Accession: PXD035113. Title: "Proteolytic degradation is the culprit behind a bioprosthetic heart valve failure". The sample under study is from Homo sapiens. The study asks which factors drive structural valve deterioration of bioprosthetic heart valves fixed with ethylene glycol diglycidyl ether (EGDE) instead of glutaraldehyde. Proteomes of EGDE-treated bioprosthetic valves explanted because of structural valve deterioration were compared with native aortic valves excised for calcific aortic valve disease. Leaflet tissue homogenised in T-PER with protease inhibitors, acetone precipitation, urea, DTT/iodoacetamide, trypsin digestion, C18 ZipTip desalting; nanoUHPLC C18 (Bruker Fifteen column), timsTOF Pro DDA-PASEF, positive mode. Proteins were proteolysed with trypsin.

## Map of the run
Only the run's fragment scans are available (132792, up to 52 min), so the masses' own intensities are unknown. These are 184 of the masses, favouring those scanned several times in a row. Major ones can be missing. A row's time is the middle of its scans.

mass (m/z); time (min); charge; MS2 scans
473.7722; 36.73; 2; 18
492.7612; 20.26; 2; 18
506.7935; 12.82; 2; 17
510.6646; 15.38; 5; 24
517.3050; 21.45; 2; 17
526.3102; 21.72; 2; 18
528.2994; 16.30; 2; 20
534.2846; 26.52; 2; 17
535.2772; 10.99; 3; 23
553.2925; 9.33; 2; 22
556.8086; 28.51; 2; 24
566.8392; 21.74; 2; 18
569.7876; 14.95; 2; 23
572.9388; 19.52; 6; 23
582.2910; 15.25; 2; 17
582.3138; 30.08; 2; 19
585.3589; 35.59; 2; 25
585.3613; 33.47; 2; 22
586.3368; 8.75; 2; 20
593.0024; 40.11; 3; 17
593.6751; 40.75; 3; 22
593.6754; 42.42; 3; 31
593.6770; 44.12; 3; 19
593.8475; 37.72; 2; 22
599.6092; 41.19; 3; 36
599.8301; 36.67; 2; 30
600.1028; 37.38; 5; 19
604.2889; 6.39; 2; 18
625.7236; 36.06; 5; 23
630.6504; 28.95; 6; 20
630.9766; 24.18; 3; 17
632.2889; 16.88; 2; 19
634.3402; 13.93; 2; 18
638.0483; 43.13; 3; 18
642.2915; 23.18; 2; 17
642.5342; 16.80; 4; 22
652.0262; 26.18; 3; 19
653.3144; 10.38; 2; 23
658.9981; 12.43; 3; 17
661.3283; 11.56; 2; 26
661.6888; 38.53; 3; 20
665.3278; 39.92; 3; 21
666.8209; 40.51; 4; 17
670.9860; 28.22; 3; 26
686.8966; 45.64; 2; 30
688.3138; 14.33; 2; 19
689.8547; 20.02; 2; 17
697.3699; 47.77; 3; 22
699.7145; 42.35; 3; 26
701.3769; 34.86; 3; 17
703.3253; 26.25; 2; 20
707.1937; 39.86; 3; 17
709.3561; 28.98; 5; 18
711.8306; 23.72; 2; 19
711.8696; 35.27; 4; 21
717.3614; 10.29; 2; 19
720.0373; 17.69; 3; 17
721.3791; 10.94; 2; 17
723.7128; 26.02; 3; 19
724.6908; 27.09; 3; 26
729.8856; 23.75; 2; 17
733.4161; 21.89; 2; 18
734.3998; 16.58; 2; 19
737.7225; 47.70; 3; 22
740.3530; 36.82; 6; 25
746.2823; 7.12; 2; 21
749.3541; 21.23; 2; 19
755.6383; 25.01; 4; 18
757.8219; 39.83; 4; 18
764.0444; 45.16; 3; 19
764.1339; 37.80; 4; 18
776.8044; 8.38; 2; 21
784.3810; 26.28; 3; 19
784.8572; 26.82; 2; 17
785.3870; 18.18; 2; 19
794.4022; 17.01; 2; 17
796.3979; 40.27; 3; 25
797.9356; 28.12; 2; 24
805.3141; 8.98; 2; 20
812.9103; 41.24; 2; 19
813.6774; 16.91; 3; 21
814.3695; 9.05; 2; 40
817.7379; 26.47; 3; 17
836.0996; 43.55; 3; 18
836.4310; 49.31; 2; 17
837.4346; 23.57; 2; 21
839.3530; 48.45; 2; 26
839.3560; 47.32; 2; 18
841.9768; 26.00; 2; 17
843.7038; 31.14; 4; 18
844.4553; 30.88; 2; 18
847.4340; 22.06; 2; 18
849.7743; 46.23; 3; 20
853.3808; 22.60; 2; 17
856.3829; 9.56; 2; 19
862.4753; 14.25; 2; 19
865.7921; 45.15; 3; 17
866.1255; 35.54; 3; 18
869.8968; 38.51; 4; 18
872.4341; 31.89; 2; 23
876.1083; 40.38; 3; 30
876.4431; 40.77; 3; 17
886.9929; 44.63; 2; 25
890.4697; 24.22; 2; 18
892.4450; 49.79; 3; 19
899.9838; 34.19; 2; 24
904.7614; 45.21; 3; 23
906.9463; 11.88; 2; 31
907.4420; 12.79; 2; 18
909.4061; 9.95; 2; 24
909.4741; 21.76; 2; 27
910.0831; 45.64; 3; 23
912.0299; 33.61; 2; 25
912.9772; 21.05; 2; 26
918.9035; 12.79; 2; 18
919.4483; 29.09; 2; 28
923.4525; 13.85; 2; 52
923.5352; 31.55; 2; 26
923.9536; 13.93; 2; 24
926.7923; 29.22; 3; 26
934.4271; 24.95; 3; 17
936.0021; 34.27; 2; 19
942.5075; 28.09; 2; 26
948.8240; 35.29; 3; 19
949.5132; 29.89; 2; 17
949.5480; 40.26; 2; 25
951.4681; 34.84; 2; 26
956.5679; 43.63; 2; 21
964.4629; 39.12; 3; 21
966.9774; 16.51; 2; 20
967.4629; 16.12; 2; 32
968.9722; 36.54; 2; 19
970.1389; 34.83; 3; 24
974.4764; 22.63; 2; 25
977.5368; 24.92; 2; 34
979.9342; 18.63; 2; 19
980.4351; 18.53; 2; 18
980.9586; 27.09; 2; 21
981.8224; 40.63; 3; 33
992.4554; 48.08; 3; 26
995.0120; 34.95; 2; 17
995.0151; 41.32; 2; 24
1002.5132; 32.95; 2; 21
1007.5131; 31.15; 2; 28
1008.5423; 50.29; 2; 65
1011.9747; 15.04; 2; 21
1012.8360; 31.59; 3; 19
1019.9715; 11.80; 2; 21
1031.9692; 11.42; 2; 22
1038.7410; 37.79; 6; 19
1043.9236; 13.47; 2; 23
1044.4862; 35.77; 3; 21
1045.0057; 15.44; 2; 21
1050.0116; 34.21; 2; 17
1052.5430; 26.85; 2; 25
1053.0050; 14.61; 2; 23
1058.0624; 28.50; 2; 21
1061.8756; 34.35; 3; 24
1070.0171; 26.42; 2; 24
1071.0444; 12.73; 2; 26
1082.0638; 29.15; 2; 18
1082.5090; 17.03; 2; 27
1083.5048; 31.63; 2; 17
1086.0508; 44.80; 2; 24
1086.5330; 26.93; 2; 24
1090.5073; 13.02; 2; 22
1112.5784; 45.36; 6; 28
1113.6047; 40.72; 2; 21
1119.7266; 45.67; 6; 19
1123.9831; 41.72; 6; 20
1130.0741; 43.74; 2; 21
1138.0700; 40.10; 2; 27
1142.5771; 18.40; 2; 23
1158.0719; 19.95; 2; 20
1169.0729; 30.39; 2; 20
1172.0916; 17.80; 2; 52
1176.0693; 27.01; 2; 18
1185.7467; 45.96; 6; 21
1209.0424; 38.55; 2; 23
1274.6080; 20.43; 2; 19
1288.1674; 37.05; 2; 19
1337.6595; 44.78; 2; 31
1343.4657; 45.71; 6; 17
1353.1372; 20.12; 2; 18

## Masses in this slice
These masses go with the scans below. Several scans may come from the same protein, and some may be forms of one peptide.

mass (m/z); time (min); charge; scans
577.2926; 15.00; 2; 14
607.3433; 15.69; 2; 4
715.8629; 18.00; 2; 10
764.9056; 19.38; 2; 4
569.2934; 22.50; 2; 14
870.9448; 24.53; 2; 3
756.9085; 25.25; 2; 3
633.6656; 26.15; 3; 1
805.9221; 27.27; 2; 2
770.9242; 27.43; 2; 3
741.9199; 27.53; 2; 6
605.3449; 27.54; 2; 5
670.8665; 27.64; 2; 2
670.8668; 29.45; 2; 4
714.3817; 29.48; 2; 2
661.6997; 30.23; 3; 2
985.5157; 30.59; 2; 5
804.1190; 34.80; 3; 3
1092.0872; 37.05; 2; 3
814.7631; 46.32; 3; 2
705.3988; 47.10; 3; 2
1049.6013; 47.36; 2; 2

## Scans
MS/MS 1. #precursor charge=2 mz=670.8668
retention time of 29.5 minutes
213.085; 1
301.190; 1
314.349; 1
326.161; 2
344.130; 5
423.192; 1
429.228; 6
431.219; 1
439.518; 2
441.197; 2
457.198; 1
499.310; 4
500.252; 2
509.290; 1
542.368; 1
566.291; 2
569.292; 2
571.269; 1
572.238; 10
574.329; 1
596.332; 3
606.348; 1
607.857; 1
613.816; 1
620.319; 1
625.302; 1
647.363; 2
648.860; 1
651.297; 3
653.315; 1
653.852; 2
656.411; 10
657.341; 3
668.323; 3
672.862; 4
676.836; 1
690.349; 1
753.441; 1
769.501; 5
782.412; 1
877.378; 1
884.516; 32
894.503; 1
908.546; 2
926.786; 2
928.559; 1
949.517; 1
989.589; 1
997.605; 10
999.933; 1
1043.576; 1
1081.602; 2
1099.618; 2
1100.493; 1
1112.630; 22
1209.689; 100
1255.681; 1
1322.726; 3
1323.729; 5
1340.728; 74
Top candidate: MPDIDLNLKGPK
Assignment confidence: 50%
Lower-ranked matches: MPDLDLNLKGPK, 50%
The sequence fits with Ile and with Leu.
Protein: Neuroblast differentiation-associated protein AHNAK (AHNAK, Q09666)
Fragment annotation, taking the likeliest candidate:
y3 301.190
b3 344.130
int PDID 441.197
y9²⁺ 499.310
y5 542.368
b5 572.238
y11-H2O²⁺ 596.332
y6 656.411
int PDIDLN 668.323
y7 769.501
y8 884.516
y9 997.605
y10 1112.630
y11 1209.689
precursor 1340.728

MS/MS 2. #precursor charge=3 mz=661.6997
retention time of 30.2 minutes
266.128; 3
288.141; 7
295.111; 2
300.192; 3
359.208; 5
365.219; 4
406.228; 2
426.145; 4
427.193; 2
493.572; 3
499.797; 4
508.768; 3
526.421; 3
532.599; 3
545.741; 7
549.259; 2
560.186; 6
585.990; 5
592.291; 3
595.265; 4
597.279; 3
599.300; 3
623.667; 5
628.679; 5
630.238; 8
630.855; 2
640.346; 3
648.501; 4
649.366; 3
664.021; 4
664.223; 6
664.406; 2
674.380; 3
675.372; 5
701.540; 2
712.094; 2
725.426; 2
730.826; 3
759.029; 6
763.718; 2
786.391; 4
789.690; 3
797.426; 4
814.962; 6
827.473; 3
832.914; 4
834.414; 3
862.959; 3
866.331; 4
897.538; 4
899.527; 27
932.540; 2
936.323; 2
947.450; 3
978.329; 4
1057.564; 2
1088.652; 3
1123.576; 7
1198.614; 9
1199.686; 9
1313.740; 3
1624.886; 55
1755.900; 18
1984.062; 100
Top candidate: VKMPDVDISVPKIEGDLK
Assignment confidence: 90%
Protein: Neuroblast differentiation-associated protein AHNAK (AHNAK, Q09666)
Fragment annotation:
int ISV 300.192
b3 359.208
y9²⁺ 499.797
y17³⁺ 628.679
y6 674.380
y8 899.527
y12 1313.740
y15 1624.886
y16 1755.900

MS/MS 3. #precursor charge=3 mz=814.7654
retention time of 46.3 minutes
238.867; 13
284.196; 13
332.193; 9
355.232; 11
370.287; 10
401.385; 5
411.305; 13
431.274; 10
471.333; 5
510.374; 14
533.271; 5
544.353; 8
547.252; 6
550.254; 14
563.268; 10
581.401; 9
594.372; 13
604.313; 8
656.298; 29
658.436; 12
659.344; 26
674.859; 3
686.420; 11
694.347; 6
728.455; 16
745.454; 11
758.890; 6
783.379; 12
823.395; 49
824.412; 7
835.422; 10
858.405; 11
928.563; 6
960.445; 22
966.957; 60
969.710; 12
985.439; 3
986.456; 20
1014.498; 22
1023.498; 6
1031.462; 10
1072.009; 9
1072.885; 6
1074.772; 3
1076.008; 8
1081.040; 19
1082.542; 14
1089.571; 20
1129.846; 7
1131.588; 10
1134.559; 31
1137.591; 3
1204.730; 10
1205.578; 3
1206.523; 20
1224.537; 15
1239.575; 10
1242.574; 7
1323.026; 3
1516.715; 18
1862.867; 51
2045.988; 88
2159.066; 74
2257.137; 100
Top candidate: no confident match

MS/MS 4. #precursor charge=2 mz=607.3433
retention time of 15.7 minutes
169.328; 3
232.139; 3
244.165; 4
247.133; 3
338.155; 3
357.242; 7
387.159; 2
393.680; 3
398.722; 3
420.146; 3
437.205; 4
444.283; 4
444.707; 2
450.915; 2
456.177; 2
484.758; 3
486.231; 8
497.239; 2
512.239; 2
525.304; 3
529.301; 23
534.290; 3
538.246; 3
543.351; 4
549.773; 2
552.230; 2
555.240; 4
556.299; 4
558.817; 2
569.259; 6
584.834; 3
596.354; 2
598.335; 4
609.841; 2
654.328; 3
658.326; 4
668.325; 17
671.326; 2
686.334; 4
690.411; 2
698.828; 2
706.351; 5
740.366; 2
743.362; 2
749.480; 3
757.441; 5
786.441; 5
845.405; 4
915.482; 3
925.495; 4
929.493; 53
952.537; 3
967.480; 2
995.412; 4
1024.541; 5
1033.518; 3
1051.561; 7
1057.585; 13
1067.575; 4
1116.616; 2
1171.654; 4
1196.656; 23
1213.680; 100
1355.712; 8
Top candidate: (+57.02)-VKGDVDVSLPK
Assignment confidence: 85%
Protein: Neuroblast differentiation-associated protein AHNAK (AHNAK, Q09666)
Fragment annotation:
y2 244.165
y4 444.283
y10²⁺ 529.301
b10²⁺ 534.290
y5 543.351
b5 556.299
precursor-H2O²⁺ 598.335
b6 671.326
y7 757.441
y9 929.493
y10 1057.585
b10 1067.575
precursor 1213.680

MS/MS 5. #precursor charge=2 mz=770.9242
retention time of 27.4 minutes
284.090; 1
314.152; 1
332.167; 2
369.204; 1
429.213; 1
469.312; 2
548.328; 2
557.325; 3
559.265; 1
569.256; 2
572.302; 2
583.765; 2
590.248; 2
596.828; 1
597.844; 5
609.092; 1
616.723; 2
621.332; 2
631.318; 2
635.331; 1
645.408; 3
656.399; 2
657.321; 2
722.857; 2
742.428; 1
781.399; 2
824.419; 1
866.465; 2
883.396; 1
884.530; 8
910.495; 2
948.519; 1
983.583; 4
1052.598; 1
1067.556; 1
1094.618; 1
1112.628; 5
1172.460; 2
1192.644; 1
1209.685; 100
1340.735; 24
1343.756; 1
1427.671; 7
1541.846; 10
Top candidate: ISMPEVDLNLKGPK
Assignment confidence: 90%
Protein: Neuroblast differentiation-associated protein AHNAK (AHNAK, Q09666)
Fragment annotation:
b3-H2O 314.152
b3 332.167
b4 429.213
int LNLK 469.312
y11-NH3²⁺ 596.828
y6 656.399
b6 657.321
y8 884.530
y9 983.583
y10-H2O 1094.618
y10 1112.628
y11-NH3 1192.644
y11 1209.685
y12 1340.735

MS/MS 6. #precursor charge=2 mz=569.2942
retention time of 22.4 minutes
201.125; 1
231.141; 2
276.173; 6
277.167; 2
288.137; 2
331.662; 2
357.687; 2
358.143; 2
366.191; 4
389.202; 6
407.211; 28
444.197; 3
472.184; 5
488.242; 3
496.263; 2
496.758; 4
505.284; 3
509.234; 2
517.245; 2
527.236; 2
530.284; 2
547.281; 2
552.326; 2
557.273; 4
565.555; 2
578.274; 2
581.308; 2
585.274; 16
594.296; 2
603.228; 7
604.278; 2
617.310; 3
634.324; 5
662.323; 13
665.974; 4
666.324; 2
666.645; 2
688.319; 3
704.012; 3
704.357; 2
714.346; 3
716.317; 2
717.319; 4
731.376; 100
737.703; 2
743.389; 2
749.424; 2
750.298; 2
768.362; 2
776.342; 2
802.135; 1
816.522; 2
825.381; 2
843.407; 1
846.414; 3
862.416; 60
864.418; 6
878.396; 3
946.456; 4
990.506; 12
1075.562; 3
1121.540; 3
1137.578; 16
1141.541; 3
Top candidate: FKMPEMNIK
Assignment confidence: 99%
Protein: Neuroblast differentiation-associated protein AHNAK (AHNAK, Q09666)
Fragment annotation:
b2 276.173
int MPE 358.143
y6²⁺ 366.191
b3-H2O 389.202
b3 407.211
int PEMN 472.184
y4 505.284
int PEMNI 585.274
y5 634.324
y6-NH3 714.346
y6 731.376
y7 862.416
b7 878.396
y8 990.506
precursor 1137.578

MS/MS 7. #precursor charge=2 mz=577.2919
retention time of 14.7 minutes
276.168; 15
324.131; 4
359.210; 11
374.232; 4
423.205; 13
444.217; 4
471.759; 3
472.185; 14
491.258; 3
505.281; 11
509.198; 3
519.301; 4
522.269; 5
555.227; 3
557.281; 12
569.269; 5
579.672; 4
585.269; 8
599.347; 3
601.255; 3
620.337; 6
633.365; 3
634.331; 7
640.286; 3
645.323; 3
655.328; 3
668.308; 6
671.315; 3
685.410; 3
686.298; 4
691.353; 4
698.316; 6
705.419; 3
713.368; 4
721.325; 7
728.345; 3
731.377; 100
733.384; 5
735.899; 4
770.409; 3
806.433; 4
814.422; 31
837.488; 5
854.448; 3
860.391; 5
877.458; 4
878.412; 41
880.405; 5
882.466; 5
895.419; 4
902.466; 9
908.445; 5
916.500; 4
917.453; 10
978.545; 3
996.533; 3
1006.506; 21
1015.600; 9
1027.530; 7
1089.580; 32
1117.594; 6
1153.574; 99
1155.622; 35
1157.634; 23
Compared with scan 6, this peptide measures about 16.00 Da heavier. Recurring here: that scan's b2, y4 and y6. Moved by the same mass: scan 6's b3 to 423.205, y7 to 878.412, y8 to 1006.506.
Top candidate: FKM(+15.99)PEMNIK
Assignment confidence: 99%
Protein: Neuroblast differentiation-associated protein AHNAK (AHNAK, Q09666)
Fragment annotation:
b2 276.168
b3-CH4SO 359.210
b3 423.205
int PEMN 472.185
y4 505.281
int PEMNI 585.269
y6-H2O 713.368
y6 731.377
y7 878.412
y8 1006.506
precursor 1153.574

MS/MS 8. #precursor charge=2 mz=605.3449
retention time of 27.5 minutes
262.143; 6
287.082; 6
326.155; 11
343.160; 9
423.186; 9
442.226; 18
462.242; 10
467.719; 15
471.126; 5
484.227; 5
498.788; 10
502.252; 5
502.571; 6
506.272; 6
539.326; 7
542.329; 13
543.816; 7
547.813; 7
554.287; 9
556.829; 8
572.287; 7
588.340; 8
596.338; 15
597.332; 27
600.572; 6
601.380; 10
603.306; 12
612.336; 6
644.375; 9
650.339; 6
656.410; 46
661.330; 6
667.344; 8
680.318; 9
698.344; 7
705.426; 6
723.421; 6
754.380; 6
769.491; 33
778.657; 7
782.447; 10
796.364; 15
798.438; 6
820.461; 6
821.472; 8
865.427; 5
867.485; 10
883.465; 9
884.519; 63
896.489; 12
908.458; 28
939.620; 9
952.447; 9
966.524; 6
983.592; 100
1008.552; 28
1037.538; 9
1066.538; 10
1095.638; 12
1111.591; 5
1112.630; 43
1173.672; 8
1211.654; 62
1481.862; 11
Against scan 5, the neutral mass is about 331.16 Da lighter. Shared peaks include scan 5's y6, y8, y9 and y10.
Top candidate: PEVDLNLKGPK
Assignment confidence: 99%
Protein: Neuroblast differentiation-associated protein AHNAK (AHNAK, Q09666)
Fragment annotation:
int DLN 343.160
b4-H2O 423.186
y10-H2O²⁺ 547.813
b5 554.287
precursor-H2O²⁺ 596.338
y6 656.410
y7 769.491
y8-NH3 867.485
y8 884.519
b9 966.524
y9 983.592
y10 1112.630

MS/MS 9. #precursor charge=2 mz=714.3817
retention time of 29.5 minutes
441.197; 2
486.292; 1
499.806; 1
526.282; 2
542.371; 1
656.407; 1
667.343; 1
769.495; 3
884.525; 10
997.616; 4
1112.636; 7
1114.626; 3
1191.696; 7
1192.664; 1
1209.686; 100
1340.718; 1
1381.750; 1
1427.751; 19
Top candidate: SMPDIDLNLKGPK
Assignment confidence: 50%
Lower-ranked matches: SMPDLDLNLKGPK, 50%
The sequence fits with Ile and with Leu.
Protein: Neuroblast differentiation-associated protein AHNAK (AHNAK, Q09666)
Fragment annotation, taking the likeliest candidate:
int PDID 441.197
y5 542.371
y6 656.407
y7 769.495
y8 884.525
y9 997.616
y10 1112.636
y11-H2O 1191.696
y11-NH3 1192.664
y11 1209.686
y12 1340.718

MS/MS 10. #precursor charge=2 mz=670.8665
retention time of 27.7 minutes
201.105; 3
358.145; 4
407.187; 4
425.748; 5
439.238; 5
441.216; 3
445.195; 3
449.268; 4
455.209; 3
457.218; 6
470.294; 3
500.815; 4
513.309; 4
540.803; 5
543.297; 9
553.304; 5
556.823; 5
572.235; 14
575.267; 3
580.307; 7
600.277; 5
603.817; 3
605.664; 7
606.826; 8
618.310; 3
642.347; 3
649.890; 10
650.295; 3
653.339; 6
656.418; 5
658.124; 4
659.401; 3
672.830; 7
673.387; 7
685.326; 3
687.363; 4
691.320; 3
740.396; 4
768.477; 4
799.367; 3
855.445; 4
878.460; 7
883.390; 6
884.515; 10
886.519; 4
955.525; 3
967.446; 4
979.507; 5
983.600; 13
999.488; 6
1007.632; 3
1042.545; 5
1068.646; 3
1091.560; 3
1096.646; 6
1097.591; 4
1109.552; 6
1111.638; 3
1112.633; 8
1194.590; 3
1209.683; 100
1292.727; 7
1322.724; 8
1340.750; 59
Against scan 8, this peptide measures about 131.04 Da heavier. Recurring here: scan 8's y6, y8, y9 and y10. Moved by the same mass: that scan's b5 to 685.326 (b6 here), b9 to 1097.591 (b10 here).
Top candidate: MPEVDLNLKGPK
Assignment confidence: 99%
Protein: Neuroblast differentiation-associated protein AHNAK (AHNAK, Q09666)
Fragment annotation:
a2 201.105
b3 358.145
b4 457.218
y10²⁺ 556.823
b5 572.235
y6 656.418
b6 685.326
b7 799.367
y8 884.515
y9 983.600
b10 1097.591
y10 1112.633
y11 1209.683

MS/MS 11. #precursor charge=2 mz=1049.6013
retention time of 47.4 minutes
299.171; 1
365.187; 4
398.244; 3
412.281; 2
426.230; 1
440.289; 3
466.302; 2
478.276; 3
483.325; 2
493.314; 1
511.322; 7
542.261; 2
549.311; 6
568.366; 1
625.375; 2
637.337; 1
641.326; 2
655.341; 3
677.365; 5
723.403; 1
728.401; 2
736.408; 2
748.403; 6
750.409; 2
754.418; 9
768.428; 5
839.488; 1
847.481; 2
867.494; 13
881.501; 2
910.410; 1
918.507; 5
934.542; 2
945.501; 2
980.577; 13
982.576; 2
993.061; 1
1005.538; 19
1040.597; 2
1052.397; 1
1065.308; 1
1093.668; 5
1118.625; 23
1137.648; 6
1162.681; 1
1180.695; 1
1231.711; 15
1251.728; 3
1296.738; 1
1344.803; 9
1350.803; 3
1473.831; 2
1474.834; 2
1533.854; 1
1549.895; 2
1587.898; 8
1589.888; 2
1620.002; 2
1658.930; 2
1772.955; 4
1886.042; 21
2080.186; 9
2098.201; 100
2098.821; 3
Top candidate: LVIGGAGGELIISAVAQAIMSK
Assignment confidence: 99%
Protein: Glutathione hydrolase 5 proenzyme (GGT5, P36269)
Fragment annotation:
int VAQ 299.171
y3 365.187
b5 440.289
y4 478.276
b6-H2O 493.314
b6 511.322
y5 549.311
b8 625.375
y6 677.365
b9-H2O 736.408
y7 748.403
b9 754.418
y8 847.481
b10 867.494
y9 918.507
b11 980.577
y21²⁺ 993.061
y10 1005.538
precursor-H2O²⁺ 1040.597
b12 1093.668
y11 1118.625
b13-H2O 1162.681
b13 1180.695
y12 1231.711
b14 1251.728
y13 1344.803
b15 1350.803
y14 1473.831
y14 isotope 1474.834
b17 1549.895
y16 1587.898
y17 1658.930
y19 1772.955
y20 1886.042
precursor 2098.201

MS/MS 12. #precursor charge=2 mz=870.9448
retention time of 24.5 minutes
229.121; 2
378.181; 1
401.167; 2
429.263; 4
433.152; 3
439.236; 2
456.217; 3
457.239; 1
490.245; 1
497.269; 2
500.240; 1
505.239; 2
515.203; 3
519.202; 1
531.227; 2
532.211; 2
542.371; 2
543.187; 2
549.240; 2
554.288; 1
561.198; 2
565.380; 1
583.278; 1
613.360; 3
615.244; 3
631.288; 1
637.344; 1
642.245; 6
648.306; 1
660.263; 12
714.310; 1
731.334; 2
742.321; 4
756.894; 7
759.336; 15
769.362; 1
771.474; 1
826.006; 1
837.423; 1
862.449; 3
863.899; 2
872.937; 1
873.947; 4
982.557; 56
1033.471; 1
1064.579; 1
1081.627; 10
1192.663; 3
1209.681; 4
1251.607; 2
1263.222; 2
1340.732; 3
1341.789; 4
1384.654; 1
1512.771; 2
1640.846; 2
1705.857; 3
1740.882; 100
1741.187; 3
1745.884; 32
Top candidate: VEGDMQVPDLDIKGPK
Assignment confidence: 90%
Protein: Neuroblast differentiation-associated protein AHNAK (AHNAK, Q09666)
Fragment annotation:
b2 229.121
b4 401.167
b5 532.211
y5 542.371
b6-H2O 642.245
b6 660.263
b7-NH3 742.321
y14²⁺ 756.894
b7 759.336
precursor-NH3²⁺ 862.449
y9 982.557
y10-NH3 1064.579
y10 1081.627
y11-NH3 1192.663
y11 1209.681
y12 1340.732
y14 1512.771
precursor 1740.882

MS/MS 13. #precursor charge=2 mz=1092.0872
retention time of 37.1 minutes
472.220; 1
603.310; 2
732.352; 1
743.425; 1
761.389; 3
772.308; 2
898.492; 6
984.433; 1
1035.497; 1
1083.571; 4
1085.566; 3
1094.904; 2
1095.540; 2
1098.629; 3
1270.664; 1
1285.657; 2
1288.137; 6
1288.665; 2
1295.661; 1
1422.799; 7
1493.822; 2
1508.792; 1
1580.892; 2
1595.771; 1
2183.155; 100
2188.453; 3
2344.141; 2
Top candidate: TPSFGISAPQVSIPDVNVNLK
Assignment confidence: 90%
Protein: Neuroblast differentiation-associated protein AHNAK (AHNAK, Q09666)
Fragment annotation:
b5-H2O 472.220
b6 603.310
b8 761.389
y8 898.492
precursor-NH3²⁺ 1083.571
b11 1085.566
y10 1098.629
b13 1285.657
y13 1422.799
y14 1493.822
y15 1580.892

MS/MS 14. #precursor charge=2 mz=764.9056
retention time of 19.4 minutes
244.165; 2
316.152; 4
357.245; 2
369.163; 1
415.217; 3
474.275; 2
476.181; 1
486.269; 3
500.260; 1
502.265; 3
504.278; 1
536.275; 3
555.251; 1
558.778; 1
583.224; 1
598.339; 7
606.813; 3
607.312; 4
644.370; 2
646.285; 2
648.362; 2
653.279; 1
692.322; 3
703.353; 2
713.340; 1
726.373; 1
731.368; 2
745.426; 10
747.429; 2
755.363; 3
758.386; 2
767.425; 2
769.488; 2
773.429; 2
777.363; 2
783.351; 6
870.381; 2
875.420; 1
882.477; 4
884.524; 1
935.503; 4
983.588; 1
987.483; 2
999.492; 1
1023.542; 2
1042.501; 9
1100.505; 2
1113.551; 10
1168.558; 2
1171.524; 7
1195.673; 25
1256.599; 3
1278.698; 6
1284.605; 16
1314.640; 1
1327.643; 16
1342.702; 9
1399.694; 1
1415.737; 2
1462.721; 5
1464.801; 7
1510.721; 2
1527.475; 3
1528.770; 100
Top candidate: VSM(+15.99)PDVDLNLKGPK
Assignment confidence: 90%
Protein: Neuroblast differentiation-associated protein AHNAK (AHNAK, Q09666)
Fragment annotation:
y2 244.165
y11²⁺ 598.339
y7 769.488
y8 884.524
y9 983.588
y11 1195.673
y12-CH4SO 1278.698
y12 1342.702
Apparently also in the isolation window: SIDVAC(+57.02)HPGYALPK [z=2] - b3 316.152, b4 415.217, b6 646.285, y7 745.426, y8 882.477, y10 1113.551, b11 1171.524, b12 1284.605, y12 1327.643

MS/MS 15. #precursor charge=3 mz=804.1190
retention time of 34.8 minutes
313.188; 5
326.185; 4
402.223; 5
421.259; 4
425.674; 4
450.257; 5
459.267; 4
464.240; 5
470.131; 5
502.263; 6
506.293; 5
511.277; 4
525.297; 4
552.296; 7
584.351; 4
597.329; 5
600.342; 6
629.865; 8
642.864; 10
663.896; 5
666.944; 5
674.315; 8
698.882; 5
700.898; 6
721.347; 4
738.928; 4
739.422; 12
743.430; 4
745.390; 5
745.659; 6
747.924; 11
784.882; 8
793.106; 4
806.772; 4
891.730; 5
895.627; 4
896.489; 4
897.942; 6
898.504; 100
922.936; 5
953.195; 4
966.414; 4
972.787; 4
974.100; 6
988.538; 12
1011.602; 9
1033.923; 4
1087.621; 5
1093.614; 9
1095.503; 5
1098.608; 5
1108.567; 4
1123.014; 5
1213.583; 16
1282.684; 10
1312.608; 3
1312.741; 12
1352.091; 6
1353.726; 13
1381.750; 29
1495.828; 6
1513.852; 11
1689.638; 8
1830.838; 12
Compared with scan 13, the neutral mass is about 227.18 Da heavier. Shared peaks include that scan's y8 and y10. Moved by the same mass: that scan's b11 to 1312.741 (b13 here).
Top candidate: VKTPSFGISAPQVSIPDVNVNLK
Assignment confidence: 60%
Protein: Neuroblast differentiation-associated protein AHNAK (AHNAK, Q09666), if the peptide is right
Fragment annotation:
int VNV 313.188
b9-H2O²⁺ 450.257
b9²⁺ 459.267
y9²⁺ 506.293
b15-H2O²⁺ 747.924
y8 898.504
b10 988.538
y9 1011.602
y10 1098.608
b13 1312.741
b14-H2O 1381.750
b15-NH3 1495.828

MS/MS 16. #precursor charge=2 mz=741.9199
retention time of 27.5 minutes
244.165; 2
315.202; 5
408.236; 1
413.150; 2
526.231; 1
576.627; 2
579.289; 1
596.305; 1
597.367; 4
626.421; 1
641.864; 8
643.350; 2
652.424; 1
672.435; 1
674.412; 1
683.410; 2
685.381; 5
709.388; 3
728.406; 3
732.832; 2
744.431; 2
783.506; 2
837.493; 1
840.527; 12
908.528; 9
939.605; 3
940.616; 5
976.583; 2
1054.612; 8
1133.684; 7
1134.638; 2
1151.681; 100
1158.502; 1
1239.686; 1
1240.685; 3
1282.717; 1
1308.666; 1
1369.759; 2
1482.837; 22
Top candidate: ISMPDVGLNLKAPK
Assignment confidence: 99%
Protein: Neuroblast differentiation-associated protein AHNAK (AHNAK, Q09666)
Fragment annotation:
y2 244.165
y3 315.202
b5-H2O 526.231
int PDVGLN 596.305
y12²⁺ 641.864
y13²⁺ 685.381
y7 783.506
y8 840.527
y9 939.605
y10 1054.612
y11-H2O 1133.684
y11-NH3 1134.638
y11 1151.681
b12 1239.686
y12 1282.717
y13 1369.759
precursor 1482.837

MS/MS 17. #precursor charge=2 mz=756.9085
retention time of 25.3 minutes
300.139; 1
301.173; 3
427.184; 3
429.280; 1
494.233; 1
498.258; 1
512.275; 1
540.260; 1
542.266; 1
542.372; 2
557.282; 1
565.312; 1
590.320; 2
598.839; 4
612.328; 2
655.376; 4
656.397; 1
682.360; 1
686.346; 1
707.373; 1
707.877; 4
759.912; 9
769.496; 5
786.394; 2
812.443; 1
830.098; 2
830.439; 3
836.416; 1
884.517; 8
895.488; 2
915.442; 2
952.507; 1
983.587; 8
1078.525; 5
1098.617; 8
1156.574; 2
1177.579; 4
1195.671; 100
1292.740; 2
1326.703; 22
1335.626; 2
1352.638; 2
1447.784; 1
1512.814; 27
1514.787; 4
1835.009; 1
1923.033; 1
Relative to scan 14, the neutral mass is about 15.99 Da lighter. The peaks in common include scan 14's y7, y8, y9 and y11. Moved by the same mass: that scan's y12 to 1326.703.
Top candidate: VSMPDVDLNLKGPK
Assignment confidence: 99%
Protein: Neuroblast differentiation-associated protein AHNAK (AHNAK, Q09666)
Fragment annotation:
b3-H2O 300.139
int PDVD 427.184
y4 429.280
y5 542.372
y6 656.397
y13²⁺ 707.373
y7 769.496
y8 884.517
y9 983.587
y10 1098.617
y11 1195.671
y12 1326.703
precursor 1512.814

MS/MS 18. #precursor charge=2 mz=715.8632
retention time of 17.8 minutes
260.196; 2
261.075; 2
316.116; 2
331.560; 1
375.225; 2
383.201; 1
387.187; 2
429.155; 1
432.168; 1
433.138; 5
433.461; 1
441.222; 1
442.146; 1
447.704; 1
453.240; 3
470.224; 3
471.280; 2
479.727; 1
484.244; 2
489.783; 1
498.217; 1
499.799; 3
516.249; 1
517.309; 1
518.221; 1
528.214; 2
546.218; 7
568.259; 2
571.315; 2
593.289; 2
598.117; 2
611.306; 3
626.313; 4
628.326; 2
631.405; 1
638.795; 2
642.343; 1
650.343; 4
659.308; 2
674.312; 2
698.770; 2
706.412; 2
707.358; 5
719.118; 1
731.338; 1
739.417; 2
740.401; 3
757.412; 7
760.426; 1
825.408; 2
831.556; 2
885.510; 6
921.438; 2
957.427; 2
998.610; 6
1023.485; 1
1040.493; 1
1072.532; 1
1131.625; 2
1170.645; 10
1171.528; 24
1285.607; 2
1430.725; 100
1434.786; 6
Top candidate: MEGDLKGPEVDIK
Assignment confidence: 99%
Protein: Neuroblast differentiation-associated protein AHNAK (AHNAK, Q09666)
Fragment annotation:
y2 260.196
y3 375.225
b4 433.138
b9-H2O²⁺ 470.224
y9²⁺ 499.799
b5-H2O 528.214
b5 546.218
y12²⁺ 650.343
b6 674.312
precursor-NH3²⁺ 707.358
b7 731.338
y7 757.412
y8 885.510
b9 957.427
y11 1170.645
b11 1171.528
precursor 1430.725

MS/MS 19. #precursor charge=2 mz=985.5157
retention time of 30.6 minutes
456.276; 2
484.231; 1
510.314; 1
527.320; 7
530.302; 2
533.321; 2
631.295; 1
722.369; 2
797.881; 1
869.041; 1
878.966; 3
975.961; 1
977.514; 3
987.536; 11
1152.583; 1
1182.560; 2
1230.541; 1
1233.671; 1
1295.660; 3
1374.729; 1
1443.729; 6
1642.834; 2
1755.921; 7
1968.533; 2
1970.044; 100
Top candidate: VDIKAPDVEGQGLDWSLK
Assignment confidence: 90%
Protein: Neuroblast differentiation-associated protein AHNAK (AHNAK, Q09666)
Fragment annotation:
b4 456.276
b5 527.320
y13²⁺ 722.369
b11 1152.583
y13 1443.729
y15 1642.834
y16 1755.921

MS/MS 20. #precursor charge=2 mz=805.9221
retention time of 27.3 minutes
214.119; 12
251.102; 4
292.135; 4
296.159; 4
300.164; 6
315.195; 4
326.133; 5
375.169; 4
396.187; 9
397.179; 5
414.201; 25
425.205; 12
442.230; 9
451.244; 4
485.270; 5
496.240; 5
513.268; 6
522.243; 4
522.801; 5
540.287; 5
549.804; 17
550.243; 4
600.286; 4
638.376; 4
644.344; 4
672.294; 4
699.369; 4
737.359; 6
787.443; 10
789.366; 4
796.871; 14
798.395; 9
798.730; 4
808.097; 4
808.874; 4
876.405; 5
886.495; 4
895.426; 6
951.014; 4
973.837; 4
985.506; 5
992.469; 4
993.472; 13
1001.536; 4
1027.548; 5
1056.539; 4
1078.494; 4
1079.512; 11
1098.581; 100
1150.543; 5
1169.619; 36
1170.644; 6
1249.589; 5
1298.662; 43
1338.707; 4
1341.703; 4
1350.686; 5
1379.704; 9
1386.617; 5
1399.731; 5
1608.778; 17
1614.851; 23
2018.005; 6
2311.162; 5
Top candidate: VNVEAPDVNLEGLGGK
Assignment confidence: 99%
Protein: Neuroblast differentiation-associated protein AHNAK (AHNAK, Q09666)
Fragment annotation:
b2 214.119
b3-NH3 296.159
int NVEA 414.201
b4-NH3 425.205
b4 442.230
a5 485.270
b5-NH3 496.240
b5 513.268
y14²⁺ 699.369
y9 886.495
y10 1001.536
y11 1098.581
y12 1169.619
y13 1298.662
b13 1350.686

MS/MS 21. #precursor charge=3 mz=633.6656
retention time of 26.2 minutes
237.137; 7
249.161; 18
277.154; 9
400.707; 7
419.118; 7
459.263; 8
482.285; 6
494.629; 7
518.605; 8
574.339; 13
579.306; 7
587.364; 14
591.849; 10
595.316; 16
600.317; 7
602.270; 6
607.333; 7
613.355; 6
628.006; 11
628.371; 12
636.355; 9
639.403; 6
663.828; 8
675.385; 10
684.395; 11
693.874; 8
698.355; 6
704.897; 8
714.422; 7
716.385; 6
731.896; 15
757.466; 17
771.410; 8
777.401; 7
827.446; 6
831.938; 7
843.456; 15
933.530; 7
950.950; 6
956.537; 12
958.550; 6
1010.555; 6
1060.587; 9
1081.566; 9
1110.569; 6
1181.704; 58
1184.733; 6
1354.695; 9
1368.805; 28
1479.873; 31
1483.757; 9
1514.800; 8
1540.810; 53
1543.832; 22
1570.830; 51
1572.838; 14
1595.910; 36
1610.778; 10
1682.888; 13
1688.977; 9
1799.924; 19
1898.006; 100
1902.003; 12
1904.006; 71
Top candidate: GDMDISVPKLEGDLKGPK
Assignment confidence: 90%
Protein: Neuroblast differentiation-associated protein AHNAK (AHNAK, Q09666)
Fragment annotation:
b4 419.118
y13-H2O²⁺ 675.385
y13²⁺ 684.395
y7 714.422
y8 843.456
y9 956.537
y11 1181.704
y15 1595.910

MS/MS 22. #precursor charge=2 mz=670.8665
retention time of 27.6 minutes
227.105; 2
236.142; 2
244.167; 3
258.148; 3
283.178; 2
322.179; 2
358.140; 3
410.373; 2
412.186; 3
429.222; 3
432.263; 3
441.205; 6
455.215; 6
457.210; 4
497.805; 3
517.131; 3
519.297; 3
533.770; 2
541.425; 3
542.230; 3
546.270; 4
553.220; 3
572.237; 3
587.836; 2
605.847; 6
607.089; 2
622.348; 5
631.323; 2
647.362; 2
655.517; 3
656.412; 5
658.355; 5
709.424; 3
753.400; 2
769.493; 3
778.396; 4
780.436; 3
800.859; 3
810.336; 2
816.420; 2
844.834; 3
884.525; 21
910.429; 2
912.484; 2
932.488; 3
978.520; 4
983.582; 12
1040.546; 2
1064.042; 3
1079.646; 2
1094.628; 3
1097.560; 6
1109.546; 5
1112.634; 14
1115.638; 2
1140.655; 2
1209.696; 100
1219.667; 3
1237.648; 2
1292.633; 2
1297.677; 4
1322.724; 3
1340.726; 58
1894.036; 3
The same precursor as scan 10 and at about the same time. Recurring here: scan 10's b3, b4, b5, y6, y8, y9, y10 and y11.
Top candidate: MPEVDLNLKGPK
Assignment confidence: 99%
Protein: Neuroblast differentiation-associated protein AHNAK (AHNAK, Q09666)
Fragment annotation:
int PE 227.105
y2 244.167
y3-H2O 283.178
b3 358.140
b4 457.210
b5 572.237
y6 656.412
y7 769.493
y8 884.525
y9 983.582
b9 1040.546
y10-H2O 1094.628
b10 1097.560
y10 1112.634
y11 1209.696
precursor 1340.726

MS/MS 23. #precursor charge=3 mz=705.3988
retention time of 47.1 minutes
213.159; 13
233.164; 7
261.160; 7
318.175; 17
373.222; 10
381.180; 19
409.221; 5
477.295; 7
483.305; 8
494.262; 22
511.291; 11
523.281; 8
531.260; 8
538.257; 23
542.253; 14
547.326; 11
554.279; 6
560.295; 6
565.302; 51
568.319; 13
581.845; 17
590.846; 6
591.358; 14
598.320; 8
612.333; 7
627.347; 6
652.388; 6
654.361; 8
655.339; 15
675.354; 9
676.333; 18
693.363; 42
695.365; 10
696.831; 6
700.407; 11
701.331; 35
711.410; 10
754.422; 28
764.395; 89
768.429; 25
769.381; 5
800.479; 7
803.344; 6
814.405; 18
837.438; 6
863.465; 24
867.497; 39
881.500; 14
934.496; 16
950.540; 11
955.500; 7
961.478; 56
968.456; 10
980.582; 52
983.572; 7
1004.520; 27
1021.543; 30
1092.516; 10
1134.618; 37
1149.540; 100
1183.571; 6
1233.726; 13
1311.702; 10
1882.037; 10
Relative to scan 11, the neutral mass is about 15.99 Da heavier. Shared peaks include scan 11's b9, b10 and b11. Shifted by that mass: scan 11's y3 to 381.180, y4 to 494.262, y5 to 565.302, y6 to 693.363, y7 to 764.395.
Top candidate: LVIGGAGGELIISAVAQAIM(+15.99)SK
Assignment confidence: 99%
Protein: Glutathione hydrolase 5 proenzyme (GGT5, P36269)
Fragment annotation:
b2 213.159
y3 381.180
y4 494.262
y5 565.302
y6-H2O 675.354
y6-NH3 676.333
y6 693.363
b9 754.422
y7 764.395
y8 863.465
b10 867.497
y9 934.496
b11 980.582
y10-NH3 1004.520
y10 1021.543
y11 1134.618
b14-H2O 1233.726

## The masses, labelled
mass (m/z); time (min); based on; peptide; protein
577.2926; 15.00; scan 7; FKM(+15.99)PEMNIK; AHNAK
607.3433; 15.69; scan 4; (+57.02)-VKGDVDVSLPK; AHNAK
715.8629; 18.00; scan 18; MEGDLKGPEVDIK; AHNAK
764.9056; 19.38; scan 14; VSM(+15.99)PDVDLNLKGPK; AHNAK
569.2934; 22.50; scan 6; FKMPEMNIK; AHNAK
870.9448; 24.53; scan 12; VEGDMQVPDLDIKGPK; AHNAK
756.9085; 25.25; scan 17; VSMPDVDLNLKGPK; AHNAK
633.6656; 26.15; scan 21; GDMDISVPKLEGDLKGPK; AHNAK
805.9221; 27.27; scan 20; VNVEAPDVNLEGLGGK; AHNAK
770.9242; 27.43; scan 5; ISMPEVDLNLKGPK; AHNAK
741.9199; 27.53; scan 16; ISMPDVGLNLKAPK; AHNAK
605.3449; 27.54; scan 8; PEVDLNLKGPK; AHNAK
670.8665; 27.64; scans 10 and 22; MPEVDLNLKGPK; AHNAK
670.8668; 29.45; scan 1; MPDIDLNLKGPK (I or L uncertain); AHNAK
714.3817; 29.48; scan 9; SMPDIDLNLKGPK (I or L uncertain); AHNAK
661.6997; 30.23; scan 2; VKMPDVDISVPKIEGDLK; AHNAK
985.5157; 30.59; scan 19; VDIKAPDVEGQGLDWSLK; AHNAK
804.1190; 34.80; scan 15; VKTPSFGISAPQVSIPDVNVNLK (uncertain); AHNAK, if the peptide is right
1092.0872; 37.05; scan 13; TPSFGISAPQVSIPDVNVNLK; AHNAK
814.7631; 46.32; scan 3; unknown; -
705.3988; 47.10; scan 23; LVIGGAGGELIISAVAQAIM(+15.99)SK; GGT5
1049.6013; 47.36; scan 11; LVIGGAGGELIISAVAQAIMSK; GGT5

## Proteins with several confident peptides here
- Scans 1, 2, 4, 5, 6, 7, 8, 9, 10, 12, 13, 14, 16, 17, 18, 19, 20, 21 and 22: 16 peptides of Neuroblast differentiation-associated protein AHNAK (AHNAK, Q09666). These scans cover residues 664-679, 806-814, 1108-1125, 1579-1592, 1781-1794, 2131-2141, 2708-2720, 3770-3782, 3898-3913, 4129-4142, 4535-4552, 5143-5160 and 5184-5204 of its 5890 residues. Scan 15 may belong here too.